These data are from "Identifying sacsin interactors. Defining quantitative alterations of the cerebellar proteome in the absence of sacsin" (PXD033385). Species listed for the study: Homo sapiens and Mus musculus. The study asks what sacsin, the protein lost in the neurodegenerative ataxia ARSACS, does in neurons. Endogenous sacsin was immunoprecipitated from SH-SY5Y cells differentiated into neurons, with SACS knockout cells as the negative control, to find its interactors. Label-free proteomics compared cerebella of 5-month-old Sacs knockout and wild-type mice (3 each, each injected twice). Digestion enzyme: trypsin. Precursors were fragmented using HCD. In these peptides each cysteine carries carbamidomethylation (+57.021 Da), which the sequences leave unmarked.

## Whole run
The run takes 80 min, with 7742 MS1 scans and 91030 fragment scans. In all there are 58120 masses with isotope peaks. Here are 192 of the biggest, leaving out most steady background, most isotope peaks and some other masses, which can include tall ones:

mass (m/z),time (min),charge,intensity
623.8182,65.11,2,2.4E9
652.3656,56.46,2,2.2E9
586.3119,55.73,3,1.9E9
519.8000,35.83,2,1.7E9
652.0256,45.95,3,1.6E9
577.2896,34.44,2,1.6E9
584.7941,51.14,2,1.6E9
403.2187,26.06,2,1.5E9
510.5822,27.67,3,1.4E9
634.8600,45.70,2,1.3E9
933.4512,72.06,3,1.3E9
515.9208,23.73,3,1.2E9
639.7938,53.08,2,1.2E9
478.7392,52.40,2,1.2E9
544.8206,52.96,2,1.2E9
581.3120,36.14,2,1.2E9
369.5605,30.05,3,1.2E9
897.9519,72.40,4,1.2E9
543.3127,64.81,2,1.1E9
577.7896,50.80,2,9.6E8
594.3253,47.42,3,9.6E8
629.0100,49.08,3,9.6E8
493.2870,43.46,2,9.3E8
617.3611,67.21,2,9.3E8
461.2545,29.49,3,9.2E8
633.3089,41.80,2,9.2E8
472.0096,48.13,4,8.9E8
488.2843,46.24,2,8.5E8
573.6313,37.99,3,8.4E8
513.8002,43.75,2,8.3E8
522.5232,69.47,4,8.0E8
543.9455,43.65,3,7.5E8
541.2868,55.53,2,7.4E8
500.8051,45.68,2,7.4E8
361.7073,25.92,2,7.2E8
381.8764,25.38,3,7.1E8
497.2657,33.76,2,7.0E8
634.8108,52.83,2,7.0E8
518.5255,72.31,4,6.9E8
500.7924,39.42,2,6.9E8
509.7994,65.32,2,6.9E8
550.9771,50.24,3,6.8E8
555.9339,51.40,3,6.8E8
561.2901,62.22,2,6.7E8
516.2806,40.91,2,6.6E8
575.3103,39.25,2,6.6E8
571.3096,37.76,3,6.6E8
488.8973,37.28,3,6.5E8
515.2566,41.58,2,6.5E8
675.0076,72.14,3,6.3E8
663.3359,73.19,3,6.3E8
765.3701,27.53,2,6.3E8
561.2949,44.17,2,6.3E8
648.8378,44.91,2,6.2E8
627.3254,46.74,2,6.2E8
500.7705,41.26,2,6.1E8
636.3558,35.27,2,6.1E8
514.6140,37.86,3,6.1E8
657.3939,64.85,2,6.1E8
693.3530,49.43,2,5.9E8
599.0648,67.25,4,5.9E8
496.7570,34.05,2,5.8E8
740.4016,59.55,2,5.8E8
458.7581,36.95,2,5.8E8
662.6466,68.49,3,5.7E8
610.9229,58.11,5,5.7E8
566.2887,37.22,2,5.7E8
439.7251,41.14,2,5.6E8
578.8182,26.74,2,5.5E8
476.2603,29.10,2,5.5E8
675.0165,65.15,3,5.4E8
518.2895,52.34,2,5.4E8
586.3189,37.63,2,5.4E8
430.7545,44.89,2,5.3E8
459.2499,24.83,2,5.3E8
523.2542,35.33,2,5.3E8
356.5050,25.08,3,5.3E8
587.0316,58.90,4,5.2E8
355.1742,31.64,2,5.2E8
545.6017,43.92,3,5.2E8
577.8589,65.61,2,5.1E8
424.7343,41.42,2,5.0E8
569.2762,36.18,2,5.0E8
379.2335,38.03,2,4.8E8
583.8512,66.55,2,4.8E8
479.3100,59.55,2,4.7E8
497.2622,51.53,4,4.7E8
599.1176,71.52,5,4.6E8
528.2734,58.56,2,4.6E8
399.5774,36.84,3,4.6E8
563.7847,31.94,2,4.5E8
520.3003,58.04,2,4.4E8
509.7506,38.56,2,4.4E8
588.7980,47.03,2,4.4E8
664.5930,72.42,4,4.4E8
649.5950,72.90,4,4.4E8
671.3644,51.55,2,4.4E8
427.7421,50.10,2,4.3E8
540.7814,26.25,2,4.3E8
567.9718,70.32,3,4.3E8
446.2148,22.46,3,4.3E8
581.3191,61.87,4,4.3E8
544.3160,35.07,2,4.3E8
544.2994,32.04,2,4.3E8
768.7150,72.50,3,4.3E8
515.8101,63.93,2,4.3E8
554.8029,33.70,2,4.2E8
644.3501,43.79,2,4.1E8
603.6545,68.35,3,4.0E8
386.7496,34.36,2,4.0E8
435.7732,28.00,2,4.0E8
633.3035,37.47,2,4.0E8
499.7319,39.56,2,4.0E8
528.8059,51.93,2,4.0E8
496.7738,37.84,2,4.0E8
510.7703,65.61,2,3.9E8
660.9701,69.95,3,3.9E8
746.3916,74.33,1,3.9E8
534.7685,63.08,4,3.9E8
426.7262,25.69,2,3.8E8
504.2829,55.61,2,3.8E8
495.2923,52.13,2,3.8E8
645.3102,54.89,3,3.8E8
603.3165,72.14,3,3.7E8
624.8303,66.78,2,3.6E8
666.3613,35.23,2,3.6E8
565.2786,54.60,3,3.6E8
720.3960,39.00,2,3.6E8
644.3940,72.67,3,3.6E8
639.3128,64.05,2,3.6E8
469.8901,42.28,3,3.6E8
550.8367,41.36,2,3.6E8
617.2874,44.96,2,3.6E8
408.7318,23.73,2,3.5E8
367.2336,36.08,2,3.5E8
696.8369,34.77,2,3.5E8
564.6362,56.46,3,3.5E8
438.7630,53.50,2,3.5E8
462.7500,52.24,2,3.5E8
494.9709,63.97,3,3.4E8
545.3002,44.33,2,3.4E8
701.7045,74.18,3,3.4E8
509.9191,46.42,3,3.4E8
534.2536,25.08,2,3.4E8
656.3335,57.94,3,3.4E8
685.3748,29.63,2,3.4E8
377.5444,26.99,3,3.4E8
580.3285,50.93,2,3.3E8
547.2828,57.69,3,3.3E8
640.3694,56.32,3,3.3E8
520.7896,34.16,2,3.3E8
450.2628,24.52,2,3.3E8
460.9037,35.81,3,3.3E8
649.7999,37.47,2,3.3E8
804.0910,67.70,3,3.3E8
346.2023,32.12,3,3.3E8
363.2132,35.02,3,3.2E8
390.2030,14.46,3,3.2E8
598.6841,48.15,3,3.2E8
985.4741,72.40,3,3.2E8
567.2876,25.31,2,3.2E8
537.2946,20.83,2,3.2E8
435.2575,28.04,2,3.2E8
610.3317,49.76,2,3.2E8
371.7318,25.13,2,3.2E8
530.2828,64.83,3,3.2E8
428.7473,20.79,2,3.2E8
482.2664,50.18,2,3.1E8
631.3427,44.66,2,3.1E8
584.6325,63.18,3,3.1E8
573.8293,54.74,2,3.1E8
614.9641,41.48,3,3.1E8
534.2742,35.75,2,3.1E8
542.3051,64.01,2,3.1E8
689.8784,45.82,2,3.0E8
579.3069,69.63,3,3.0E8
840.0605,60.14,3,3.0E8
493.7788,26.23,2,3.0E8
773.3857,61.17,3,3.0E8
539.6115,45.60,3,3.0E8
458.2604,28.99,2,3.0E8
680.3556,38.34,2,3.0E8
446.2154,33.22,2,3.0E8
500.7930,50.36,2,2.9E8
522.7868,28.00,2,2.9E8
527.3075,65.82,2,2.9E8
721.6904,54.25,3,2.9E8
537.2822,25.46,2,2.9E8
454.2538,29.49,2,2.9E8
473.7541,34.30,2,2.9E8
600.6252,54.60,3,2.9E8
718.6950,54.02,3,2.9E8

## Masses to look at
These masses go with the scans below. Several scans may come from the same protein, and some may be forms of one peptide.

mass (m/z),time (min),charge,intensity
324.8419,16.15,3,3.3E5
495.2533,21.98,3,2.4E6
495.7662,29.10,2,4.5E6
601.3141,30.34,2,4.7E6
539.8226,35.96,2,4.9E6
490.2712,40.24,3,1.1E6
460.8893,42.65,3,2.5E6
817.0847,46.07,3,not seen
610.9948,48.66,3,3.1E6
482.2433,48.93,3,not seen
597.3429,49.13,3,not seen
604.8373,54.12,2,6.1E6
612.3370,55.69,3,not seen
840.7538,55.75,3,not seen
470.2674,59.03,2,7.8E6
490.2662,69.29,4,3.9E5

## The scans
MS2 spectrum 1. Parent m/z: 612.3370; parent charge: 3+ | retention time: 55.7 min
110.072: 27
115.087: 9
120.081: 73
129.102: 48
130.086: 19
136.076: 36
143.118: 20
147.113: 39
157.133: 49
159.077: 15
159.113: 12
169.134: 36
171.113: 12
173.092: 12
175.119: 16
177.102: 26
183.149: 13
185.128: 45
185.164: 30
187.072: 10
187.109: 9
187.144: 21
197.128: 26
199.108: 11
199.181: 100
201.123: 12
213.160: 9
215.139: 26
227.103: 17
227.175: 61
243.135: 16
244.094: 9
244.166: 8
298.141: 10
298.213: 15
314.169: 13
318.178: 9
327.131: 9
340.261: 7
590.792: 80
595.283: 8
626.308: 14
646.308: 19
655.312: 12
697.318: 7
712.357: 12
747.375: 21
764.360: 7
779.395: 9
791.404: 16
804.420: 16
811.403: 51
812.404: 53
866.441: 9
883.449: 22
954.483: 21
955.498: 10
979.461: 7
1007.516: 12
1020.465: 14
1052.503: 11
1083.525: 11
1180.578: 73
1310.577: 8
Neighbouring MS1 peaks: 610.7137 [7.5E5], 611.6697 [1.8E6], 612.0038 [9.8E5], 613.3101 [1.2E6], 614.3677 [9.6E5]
Matched peaks: y(1) +K 147.113; y(4) +YCR 626.308; y(6) +SV 812.404; y(7) +A 883.449; y(8) +A 954.483; y(9) +E 1083.525; y(10) +P 1180.578; y(10)++ 590.792; y(11)++ +E 655.312; y(13)++ +AL 747.375; b(2) +LL 227.175; b(3) +I 340.261; y(1)-H2O 129.102; y(1)-NH3 130.086; y(11)-H2O++ 646.308; a(2) 199.181; int IA-CO 157.133; int AS 159.077; int SV-CO 159.113; int IA 185.128; int SV 187.109; int EP-CO 199.108; int LE-CO 215.139; int EP 227.103; int LE 243.135; int PEA 298.141; int LIA 298.213; int ALE 314.169; immonium Y 136.076
What it could be: {"LLIALEPEAASVYCRK selected as M+2": "very strong"}

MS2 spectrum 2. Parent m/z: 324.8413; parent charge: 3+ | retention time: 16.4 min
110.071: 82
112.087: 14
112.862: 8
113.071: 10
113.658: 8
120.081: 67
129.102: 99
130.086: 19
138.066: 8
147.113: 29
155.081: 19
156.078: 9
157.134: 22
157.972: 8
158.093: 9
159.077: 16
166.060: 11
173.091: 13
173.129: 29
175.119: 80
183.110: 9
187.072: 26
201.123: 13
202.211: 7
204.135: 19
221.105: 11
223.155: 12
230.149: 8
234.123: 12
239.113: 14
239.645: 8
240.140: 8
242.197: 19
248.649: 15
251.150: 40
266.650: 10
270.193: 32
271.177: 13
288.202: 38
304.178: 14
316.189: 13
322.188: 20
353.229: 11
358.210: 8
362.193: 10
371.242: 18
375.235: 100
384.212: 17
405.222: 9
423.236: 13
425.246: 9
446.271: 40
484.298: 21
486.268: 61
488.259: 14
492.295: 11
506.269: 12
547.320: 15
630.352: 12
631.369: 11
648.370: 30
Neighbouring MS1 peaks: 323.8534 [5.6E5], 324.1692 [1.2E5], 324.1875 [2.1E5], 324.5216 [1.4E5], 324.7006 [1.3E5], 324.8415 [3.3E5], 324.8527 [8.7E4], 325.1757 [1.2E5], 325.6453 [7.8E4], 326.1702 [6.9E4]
Matched peaks: y(1) +K 147.113; y(2) +G 204.135; b(2)++ +KK 129.102; b(3) +N 371.242; b(4) +D 486.268; y(1)-NH3 130.086; b(3)-H2O 353.229
What it could be: {"KKNDPDAGK": "weak"}
Likely also present: ALHTTASLR/3 at m/z 323.85, with y(1) 175.119; y(2) 288.202; b(3) 322.188; y(3) 375.235; b(4) 423.236; y(4) 446.271; y(5) 547.320; y(6) 648.370

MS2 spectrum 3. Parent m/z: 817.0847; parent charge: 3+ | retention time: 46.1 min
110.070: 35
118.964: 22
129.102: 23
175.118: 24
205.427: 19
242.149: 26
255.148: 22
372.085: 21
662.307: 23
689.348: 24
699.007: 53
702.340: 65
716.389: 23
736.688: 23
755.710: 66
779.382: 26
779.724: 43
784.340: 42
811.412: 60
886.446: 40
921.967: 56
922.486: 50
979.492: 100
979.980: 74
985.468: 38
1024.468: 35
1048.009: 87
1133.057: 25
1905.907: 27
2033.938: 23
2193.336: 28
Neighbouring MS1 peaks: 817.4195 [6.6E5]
Matched peaks: y(1) +R 175.118; y(6) 689.348; y(9) +GYD 1024.468; y(15)++ 886.446; y(16)++ +A 921.967; y(17)++ +D 979.492; y(18)++ +H 1048.009; y(20)++ +GL 1133.057; y(20)+++ 755.710; b(3) +LAG 242.149; parent-NH3+++ 811.412; immonium H 110.070
What it could be: {"LAGLHDAILRMPHGYDTQVGER": "strong"}

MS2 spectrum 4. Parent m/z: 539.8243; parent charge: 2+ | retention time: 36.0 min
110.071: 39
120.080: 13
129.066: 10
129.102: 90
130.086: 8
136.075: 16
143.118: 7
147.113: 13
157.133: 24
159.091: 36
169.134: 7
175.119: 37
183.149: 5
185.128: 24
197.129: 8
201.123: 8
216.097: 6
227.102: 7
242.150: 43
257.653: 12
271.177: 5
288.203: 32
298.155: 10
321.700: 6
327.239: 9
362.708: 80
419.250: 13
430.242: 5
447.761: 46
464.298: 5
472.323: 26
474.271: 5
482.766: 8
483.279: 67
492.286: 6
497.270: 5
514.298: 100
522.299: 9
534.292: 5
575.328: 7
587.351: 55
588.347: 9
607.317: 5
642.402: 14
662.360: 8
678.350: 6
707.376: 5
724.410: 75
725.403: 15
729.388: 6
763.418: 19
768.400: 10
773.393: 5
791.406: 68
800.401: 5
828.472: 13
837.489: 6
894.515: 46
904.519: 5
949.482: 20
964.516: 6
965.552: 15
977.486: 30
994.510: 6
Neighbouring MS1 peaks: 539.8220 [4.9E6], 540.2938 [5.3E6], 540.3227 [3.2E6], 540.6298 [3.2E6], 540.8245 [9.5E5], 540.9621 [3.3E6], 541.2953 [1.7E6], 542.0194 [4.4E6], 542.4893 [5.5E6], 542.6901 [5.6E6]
Against scan 3, this peptide measures about 1370.60 Da lighter. The peaks in common include that scan's b(3) and y(1). Moved by the same mass, divided by the ion's charge: that scan's y(18)++ to 362.708 (y(6)++ here), y(20)++ to 447.761 (y(8)++ here).
Matched peaks: y(1) +R 175.119; y(2) +L 288.203; y(4) +AI 472.323; y(5) +D 587.351; y(6) +H 724.410; y(6)++ 362.708; y(7) +L 837.489; y(7)++ 419.250; y(8) +G 894.515; y(8)++ 447.761; y(9) +A 965.552; y(9)++ 483.279; b(2) +LA 185.128; b(3) +G 242.150; b(6) +LHD 607.317; b(7) +A 678.350; b(9) +IL 904.519; y(2)-NH3 271.177; y(6)-NH3 707.376; y(9)-H2O++ 474.271; a(2) 157.133; int AG 129.066; immonium H 110.071
What it could be: {"LAGLHDAILR": "strong"}

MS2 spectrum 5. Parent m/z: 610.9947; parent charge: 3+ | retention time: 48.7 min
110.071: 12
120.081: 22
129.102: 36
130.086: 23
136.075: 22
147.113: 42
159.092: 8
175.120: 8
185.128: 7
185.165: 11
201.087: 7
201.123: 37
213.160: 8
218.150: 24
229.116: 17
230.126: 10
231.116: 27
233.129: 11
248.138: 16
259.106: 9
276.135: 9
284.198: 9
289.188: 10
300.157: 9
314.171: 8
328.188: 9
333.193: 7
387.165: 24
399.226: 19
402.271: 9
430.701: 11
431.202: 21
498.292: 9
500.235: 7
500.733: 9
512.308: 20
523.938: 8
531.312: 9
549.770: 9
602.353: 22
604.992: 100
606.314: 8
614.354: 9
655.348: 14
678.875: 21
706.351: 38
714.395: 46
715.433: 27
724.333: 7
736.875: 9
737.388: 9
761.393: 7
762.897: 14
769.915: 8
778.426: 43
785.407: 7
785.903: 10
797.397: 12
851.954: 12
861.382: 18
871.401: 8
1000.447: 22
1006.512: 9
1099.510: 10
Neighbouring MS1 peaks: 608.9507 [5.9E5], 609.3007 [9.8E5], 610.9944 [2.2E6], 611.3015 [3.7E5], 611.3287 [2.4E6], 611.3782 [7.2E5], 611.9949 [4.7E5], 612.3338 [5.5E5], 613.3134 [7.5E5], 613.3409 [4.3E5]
Matched peaks: y(1) +K 147.113; y(2) +A 218.150; y(3) +A 289.188; y(4) +L 402.271; y(5) +E 531.312; y(6) +A 602.353; y(7) +L 715.433; y(11)++ 614.354; y(12)++ +E 678.875; y(13)++ +A 714.395; y(14)++ +Q 778.426; y(15)++ +F 851.954; b(2) +QF 276.135; y(1)-H2O 129.102; y(1)-NH3 130.086; y(2)-NH3 201.123; y(14)-NH3++ 769.915; b(2)-NH3 259.106; b(3)-NH3 387.165; b(7)-NH3 871.401; b(8)-NH3 1000.447; b(8)-H2O++ 500.235; b(8)-NH3++ 500.733; b(9)-NH3 1099.510; b(9)-H2O++ 549.770; b(10)-H2O++ 606.314; b(12)-H2O++ 706.351; b(13)-H2O++ 762.897; a(2) 248.138; parent-H2O+++ 604.992; int LA 185.128; int VL-CO 185.165; int AE 201.087; int VL 213.160; int EV 229.116; int VLA 284.198; int LAE 314.171; immonium F 120.081
What it could be: {"QFQAERQEVLAELAAK": "very strong"}

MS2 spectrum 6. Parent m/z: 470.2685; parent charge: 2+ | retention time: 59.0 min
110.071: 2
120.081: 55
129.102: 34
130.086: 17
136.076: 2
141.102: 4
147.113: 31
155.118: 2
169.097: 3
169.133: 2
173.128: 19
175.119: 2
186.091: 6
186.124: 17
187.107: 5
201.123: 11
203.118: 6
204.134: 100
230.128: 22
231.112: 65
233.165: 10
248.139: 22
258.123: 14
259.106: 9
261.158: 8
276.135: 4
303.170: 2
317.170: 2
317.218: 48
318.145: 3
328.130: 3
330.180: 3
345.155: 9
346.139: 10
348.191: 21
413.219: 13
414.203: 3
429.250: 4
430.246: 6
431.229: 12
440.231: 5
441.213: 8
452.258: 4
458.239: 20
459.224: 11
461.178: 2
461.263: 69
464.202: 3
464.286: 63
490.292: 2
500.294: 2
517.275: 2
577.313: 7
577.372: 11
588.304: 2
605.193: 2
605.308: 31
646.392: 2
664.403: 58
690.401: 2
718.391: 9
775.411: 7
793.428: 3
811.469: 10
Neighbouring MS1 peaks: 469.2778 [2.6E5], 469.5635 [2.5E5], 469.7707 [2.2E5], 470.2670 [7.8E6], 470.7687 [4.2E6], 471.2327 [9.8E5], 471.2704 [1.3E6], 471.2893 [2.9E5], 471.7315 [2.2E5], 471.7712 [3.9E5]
Matched peaks: y(1) +K 147.113; y(2) +G 204.134; y(3) +L 317.218; y(4) +F 464.286; y(5) +L 577.372; y(6) +S 664.403; y(7) +F 811.469; b(2) +QF 276.135; b(7) 793.428; y(1)-H2O 129.102; y(1)-NH3 130.086; y(2)-H2O 186.124; y(2)-NH3 187.107; y(6)-H2O 646.392; b(2)-H2O 258.123; b(2)-NH3 259.106; b(3)-H2O 345.155; b(3)-NH3 346.139; b(4)-H2O 458.239; b(4)-NH3 459.224; b(5)-H2O 605.308; b(6)-H2O 718.391; b(7)-H2O 775.411; a(2) 248.139; parent-H2O++ 461.263; int SL-CO 173.128; int SL 201.123; int LF-CO 233.165; int LF 261.158; int FSL-H2O 330.180; int FSL 348.191; immonium F 120.081
What it could be: {"QFSLFLGK": "very strong"}

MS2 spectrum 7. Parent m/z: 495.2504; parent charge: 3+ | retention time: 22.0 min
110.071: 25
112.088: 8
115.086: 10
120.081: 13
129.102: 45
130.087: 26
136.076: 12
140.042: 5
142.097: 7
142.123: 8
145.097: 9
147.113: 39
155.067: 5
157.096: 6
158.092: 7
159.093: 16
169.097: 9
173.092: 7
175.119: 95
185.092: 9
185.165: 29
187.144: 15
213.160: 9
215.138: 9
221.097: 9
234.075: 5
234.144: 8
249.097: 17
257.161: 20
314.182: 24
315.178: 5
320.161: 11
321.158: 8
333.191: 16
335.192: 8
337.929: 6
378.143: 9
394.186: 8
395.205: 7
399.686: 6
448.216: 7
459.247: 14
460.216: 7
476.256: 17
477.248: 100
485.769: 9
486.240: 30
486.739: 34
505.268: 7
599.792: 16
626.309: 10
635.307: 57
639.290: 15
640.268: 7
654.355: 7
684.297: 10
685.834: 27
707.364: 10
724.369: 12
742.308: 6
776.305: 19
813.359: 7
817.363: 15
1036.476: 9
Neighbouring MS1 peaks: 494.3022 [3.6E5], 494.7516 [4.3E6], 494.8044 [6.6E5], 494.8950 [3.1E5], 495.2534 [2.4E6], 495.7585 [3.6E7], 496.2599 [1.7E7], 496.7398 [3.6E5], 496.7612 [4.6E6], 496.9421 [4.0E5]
Matched peaks: y(1) +K 147.113; y(2) +S 234.144; y(3) +T 335.192; y(10)++ 599.792; y(11)++ +A 635.307; y(12)++ +T 685.834; b(2) +LT 215.138; y(1)-H2O 129.102; y(1)-NH3 130.087; y(3)-H2O++ 159.093; y(11)-H2O++ 626.309; a(2) 187.144; int TAF 320.161; immonium R-NH3 112.088; immonium F 120.081
What it could be: {"LTAFDRTNTETSK": "strong"}

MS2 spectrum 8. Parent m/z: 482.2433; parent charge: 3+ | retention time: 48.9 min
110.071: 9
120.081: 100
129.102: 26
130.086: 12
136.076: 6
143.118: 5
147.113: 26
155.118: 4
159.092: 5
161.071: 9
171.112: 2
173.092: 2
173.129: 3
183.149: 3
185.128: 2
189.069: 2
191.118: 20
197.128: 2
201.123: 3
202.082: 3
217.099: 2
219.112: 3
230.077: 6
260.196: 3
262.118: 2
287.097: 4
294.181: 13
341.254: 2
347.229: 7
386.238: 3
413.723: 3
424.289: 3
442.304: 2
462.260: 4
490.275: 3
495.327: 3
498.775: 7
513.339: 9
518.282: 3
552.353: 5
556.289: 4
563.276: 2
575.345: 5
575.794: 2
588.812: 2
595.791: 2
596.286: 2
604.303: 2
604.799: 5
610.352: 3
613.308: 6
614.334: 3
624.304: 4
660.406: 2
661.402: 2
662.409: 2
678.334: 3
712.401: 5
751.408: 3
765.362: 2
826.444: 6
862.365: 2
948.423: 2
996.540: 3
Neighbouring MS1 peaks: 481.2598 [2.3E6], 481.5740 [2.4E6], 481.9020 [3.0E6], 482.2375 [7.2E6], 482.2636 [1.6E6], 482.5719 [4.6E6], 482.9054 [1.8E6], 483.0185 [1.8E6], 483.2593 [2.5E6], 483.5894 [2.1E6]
Matched peaks: none made
What it could be: not identified

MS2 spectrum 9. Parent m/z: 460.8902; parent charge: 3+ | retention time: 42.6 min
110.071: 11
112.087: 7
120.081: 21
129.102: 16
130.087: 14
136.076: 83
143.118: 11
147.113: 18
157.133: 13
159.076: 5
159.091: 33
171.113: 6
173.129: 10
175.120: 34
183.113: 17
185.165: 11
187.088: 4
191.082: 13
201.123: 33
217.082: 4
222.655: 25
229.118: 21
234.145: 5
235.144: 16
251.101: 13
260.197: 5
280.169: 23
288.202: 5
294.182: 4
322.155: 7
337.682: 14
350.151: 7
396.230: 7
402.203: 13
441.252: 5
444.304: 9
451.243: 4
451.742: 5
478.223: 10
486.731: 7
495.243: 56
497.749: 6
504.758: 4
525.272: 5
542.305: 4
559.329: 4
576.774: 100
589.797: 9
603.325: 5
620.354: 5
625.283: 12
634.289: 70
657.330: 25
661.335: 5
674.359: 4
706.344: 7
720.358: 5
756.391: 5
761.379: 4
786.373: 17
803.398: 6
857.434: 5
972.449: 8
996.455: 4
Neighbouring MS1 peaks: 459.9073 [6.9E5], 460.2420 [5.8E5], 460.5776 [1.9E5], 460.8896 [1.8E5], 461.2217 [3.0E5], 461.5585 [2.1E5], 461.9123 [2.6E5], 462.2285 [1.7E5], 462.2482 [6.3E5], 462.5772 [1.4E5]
Matched peaks: y(1) +R 175.120; y(3) +LR 444.304; y(3)++ 222.655; y(4) +D 559.329; y(4)++ 280.169; y(5) +D 674.359; y(5)++ 337.682; y(6) +E 803.398; y(6)++ 402.203; y(7)++ +W 495.243; y(8)++ +Y 576.774; y(9)++ +D 634.289; b(2) +LD 229.118; y(4)-NH3 542.305; y(5)-NH3 657.330; y(6)-NH3 786.373; y(7)-NH3 972.449; y(7)-NH3++ 486.731; y(9)-H2O++ 625.283; a(2) 201.123; int YW-CO 322.155; int YW 350.151; immonium R-NH3 112.087; immonium Y 136.076; immonium W 159.091
What it could be: {"LDYWEDDLRR": "very strong"}

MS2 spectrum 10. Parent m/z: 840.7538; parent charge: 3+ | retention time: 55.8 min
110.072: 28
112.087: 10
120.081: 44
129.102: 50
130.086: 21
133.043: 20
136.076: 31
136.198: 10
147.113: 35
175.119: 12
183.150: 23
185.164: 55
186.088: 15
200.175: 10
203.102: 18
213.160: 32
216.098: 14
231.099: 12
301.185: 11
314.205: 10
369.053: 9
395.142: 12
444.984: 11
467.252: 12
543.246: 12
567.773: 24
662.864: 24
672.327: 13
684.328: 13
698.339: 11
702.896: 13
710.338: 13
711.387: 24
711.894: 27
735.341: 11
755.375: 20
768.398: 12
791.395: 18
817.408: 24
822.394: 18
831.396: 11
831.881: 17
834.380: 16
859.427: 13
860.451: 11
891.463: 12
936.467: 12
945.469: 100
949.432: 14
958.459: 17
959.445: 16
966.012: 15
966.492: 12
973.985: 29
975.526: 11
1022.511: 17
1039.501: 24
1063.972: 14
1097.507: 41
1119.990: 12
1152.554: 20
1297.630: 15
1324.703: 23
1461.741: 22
Matched peaks: y(1) +K 147.113; y(7) 791.395; y(9) +LA 975.526; y(13) 1461.741; y(17)++ 945.469; y(18)++ +G 973.985; y(19)++ +M 1039.501; b(2) +VL 213.160; b(3) +T 314.205; y(1)-H2O 129.102; y(1)-NH3 130.086; y(12)-NH3++ 672.327; y(17)-H2O++ 936.467; a(2) 185.164; immonium H 110.072; immonium F 120.081; immonium Y 136.076
What it could be: {"VLTEMGPPYATQQELASFHSVSK": "strong"}

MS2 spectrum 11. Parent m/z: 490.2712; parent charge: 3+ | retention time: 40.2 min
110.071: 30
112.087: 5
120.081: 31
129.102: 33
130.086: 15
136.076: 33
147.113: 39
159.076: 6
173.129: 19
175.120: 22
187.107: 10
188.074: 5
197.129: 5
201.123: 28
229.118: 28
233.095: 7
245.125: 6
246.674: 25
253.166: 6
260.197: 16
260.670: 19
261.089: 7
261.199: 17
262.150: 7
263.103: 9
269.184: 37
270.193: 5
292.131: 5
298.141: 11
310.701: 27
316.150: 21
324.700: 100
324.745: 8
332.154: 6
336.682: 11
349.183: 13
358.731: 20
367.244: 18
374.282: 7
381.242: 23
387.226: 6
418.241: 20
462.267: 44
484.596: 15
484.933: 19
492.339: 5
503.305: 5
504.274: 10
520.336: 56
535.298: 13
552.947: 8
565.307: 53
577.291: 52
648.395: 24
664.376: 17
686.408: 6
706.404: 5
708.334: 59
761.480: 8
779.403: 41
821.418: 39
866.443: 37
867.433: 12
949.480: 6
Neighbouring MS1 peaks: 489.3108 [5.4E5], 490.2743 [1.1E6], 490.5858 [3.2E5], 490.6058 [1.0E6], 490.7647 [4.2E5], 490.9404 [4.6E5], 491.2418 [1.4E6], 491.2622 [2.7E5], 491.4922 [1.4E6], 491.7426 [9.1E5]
Matched peaks: y(1) +R 175.120; y(2) +S 262.150; y(3) +S 349.183; y(4) +L 462.267; y(5) +D 577.291; y(6) +M 708.334; y(7) +L 821.418; y(8) +Q 949.480; b(2) +LR 270.193; b(4) +LH 520.336; b(4)++ 260.670; b(5) +Q 648.395; b(5)++ 324.700; b(6) +L 761.480; b(6)++ 381.242; b(8)++ +MD 504.274; y(2)-NH3 245.125; y(3)-NH3 332.154; b(2)-NH3 253.166; b(4)-NH3 503.305; a(4) 492.339; parent-NH3+++ 484.596; int DL 229.118; immonium H 110.071; immonium R-NH3 112.087; parent-NH3+++ iso1 484.933
What it could be: {"LRLHQLMDLSSR": "very strong"}
Likely also present: LSDVFGSVR/2 at m/z 490.26, with b(2) 201.123; b(3) 316.150; y(4) 418.241; y(5) 565.307; y(6) 664.376; y(7) 779.403

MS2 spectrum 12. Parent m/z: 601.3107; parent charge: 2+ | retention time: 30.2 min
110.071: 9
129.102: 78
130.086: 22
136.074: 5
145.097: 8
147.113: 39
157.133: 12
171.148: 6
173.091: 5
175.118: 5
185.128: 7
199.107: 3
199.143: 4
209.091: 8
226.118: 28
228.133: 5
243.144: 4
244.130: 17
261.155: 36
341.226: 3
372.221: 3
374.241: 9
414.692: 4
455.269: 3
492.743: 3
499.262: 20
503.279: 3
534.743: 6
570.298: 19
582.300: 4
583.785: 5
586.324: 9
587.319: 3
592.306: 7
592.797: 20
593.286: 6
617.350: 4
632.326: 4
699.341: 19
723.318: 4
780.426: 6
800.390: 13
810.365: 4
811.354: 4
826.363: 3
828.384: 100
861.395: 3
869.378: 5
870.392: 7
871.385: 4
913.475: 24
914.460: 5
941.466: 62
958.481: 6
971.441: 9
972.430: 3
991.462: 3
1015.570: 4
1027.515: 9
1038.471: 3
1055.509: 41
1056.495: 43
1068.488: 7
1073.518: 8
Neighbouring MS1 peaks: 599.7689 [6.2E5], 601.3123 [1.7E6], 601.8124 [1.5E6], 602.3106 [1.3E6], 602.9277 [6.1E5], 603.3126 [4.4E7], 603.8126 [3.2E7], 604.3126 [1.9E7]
Matched peaks: y(1) +K 147.113; y(2) +N 261.155; y(3) +L 374.241; y(4) +E 503.279; y(5) +E 632.326; y(7) +ND 861.395; b(2) +AI 185.128; b(3) +R 341.226; b(4) +N 455.269; b(5) +D 570.298; b(6) +E 699.341; b(7) +E 828.384; b(7)++ 414.692; b(8) +L 941.466; b(9) +N 1055.509; y(1)-H2O 129.102; y(1)-NH3 130.086; y(2)-H2O 243.144; y(2)-NH3 244.130; b(7)-H2O 810.365; b(7)-NH3 811.354; a(2) 157.133; a(7) 800.390; a(8) 913.475; a(9) 1027.515; parent-H2O++ 592.306; parent-NH3++ 592.797; int LN 228.133; int IRND 499.262
What it could be: {"AIRNDEELNK": "very strong"}

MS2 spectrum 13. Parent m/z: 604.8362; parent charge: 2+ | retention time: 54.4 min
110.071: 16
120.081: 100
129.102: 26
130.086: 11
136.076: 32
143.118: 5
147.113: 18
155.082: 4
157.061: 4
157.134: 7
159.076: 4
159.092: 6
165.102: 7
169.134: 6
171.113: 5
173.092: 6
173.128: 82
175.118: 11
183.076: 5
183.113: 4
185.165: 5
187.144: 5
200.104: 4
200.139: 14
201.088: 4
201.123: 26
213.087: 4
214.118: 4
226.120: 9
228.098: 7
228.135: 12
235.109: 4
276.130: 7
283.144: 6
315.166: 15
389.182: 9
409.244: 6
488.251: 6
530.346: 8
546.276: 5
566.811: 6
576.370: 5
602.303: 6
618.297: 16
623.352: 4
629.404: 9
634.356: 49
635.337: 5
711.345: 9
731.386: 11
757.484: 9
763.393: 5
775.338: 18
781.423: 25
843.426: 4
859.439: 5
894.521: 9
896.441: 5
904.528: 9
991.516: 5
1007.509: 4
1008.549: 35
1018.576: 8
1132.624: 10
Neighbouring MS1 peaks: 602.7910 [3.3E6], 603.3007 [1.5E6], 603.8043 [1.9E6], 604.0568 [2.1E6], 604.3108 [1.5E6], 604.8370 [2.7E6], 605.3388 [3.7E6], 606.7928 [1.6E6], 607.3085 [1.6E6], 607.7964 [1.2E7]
Matched peaks: y(1) +K 147.113; y(3) +YV 409.244; y(5) +PQ 634.356; y(6) +F 781.423; y(8) +NL 1008.549; b(2) +TV 201.123; b(3) +N 315.166; y(1)-H2O 129.102; y(1)-NH3 130.086; y(8)-NH3 991.516; b(2)-H2O 183.113; a(2) 173.128; int NL-CO 200.139; int VN 214.118; int PQ 226.120; int NL 228.135; int PQY 389.182; int PQYV 488.251; immonium F 120.081; immonium Y 136.076
What it could be: {"TVNLFPQYVK": "very strong"}

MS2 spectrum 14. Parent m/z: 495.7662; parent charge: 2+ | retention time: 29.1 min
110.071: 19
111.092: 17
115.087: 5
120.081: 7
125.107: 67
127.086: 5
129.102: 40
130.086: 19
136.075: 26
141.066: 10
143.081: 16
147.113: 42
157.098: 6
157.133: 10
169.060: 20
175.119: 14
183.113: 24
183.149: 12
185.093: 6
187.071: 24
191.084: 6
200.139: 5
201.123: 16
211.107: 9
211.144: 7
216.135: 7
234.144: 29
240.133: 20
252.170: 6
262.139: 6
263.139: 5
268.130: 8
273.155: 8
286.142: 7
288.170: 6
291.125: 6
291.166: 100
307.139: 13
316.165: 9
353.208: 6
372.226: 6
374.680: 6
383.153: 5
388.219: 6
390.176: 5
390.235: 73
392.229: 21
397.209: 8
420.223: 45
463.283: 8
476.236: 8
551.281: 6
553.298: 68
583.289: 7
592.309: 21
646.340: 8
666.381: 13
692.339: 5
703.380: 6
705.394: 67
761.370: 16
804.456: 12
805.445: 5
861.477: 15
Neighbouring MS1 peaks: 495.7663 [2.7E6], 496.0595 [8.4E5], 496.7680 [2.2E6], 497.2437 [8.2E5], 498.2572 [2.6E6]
Matched peaks: none made
What it could be: no confident match

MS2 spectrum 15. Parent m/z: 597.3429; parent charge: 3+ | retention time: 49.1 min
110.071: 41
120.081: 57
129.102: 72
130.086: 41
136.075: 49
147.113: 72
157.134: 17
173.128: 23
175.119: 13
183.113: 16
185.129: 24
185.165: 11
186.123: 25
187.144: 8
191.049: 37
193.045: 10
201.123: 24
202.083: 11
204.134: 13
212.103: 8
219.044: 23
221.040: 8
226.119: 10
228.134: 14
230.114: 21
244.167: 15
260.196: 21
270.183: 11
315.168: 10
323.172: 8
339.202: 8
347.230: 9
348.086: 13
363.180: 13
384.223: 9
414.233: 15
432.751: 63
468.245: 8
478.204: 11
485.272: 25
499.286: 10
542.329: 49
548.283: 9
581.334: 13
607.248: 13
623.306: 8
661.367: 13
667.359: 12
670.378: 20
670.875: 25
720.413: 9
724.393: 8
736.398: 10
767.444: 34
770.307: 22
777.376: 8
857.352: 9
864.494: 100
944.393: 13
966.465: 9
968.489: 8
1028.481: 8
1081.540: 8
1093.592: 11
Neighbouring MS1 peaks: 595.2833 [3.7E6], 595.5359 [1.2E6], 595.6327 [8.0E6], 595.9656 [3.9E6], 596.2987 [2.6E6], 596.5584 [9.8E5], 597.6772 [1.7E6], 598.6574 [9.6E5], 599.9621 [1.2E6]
Matched peaks: y(1) +K 147.113; y(2) +G 204.134; y(6) 542.329; y(8) +PQ 767.444; y(8)++ 384.223; y(9) +P 864.494; y(9)++ 432.751; y(11) +TQ 1093.592; b(2) +IA 185.129; b(5) +VSN 485.272; y(1)-H2O 129.102; y(1)-NH3 130.086; y(2)-H2O 186.123; b(5)-NH3 468.245; b(6)-NH3 581.334; a(2) 157.134; int PGA 226.119; int SNI 315.168; int QPP 323.172; int PGAI 339.202; int VSNI 414.233; int PPQPGA 548.283
What it could be: {"IAVSNIVTQPPQPGAIGK": "very strong"}

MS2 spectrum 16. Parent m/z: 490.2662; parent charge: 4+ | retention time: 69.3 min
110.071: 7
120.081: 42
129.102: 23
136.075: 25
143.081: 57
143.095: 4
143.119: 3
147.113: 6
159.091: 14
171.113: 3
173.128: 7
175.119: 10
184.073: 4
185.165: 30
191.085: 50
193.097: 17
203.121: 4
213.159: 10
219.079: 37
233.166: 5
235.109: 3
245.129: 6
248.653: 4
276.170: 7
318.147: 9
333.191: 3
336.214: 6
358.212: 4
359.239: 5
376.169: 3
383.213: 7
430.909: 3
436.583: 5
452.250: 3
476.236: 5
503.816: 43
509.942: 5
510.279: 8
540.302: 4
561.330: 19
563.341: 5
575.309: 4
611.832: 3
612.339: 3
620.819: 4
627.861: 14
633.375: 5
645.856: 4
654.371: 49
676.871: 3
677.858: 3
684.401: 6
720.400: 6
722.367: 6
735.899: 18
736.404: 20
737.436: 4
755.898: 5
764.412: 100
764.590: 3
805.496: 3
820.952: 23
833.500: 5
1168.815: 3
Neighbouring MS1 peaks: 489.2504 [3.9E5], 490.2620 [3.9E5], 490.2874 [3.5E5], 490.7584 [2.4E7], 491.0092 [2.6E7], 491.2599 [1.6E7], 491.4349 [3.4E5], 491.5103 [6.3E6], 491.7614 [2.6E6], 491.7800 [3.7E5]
Matched peaks: y(1) +R 175.119; y(3) +AI 359.239; y(4)++ +H 248.653; y(7) +GLA 737.436; y(9)++ +IR 503.816; y(9)+++ 336.214; y(10)++ +D 561.330; y(11)++ +W 654.371; y(11)+++ 436.583; y(12)++ +Y 735.899; y(13)++ +G 764.412; y(13)+++ 509.942; y(14)++ +L 820.952; b(2) +SM 219.079; b(3) +V 318.147; y(11)-NH3++ 645.856; y(13)-NH3++ 755.898; a(2) 191.085; int LG-CO 143.119; int LG 171.113; int VL-CO 185.165; int VL 213.159; immonium H 110.071; immonium Y 136.075; immonium W 159.091; y(13)+++ iso1 510.279; y(12)++ iso1 736.404
What it could be: {"SMVLGYWDIRGLAHAIR": "very strong"}

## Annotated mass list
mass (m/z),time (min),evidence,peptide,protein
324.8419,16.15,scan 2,KKNDPDAGK (uncertain),"Emb, if the peptide is right"
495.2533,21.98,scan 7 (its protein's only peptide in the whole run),LTAFDRTNTETSK,Rbsn (rests on one peptide)
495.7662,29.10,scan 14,not assigned,-
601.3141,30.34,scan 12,AIRNDEELNK,H2ax (or a close relative)
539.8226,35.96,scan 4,LAGLHDAILR,Abcb7
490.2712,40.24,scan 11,LRLHQLMDLSSR,Hspa12b
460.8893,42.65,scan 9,LDYWEDDLRR,Nbea (or a close relative)
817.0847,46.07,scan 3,LAGLHDAILRMPHGYDTQVGER,Abcb7
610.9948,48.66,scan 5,QFQAERQEVLAELAAK,Gpt
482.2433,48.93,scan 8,not assigned,-
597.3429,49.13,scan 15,IAVSNIVTQPPQPGAIGK,Trappc8
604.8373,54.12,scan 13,TVNLFPQYVK,Scrn3
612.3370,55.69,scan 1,LLIALEPEAASVYCRK selected as M+2,Hspa12b
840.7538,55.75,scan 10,VLTEMGPPYATQQELASFHSVSK,Gpt
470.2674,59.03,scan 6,QFSLFLGK,Gstm5
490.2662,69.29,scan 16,SMVLGYWDIRGLAHAIR,Gstm5 (or a close relative)

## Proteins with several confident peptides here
- Scans 1 and 11: 2 peptides of Heat shock 70 kDa protein 12B (Hspa12b, Q9CZJ2). These scans cover residues 237-264 of its 685 residues.
- Scans 3 and 4: 2 peptides of Iron-sulfur clusters transporter ABCB7, mitochondrial (Abcb7, Q61102). These scans cover residues 584-605 of its 752 residues.
- Scans 5 and 10: 2 peptides of Alanine aminotransferase 1 (Gpt, Q8QZR5). These scans cover residues 292-314 and 374-389 of its 496 residues.
- Scans 6 and 16: 2 peptides of Glutathione S-transferase Mu 5 (Gstm5, P48774). These scans cover residues 5-21 and 140-147 of its 224 residues. 1 of the peptides could also come from a close relative.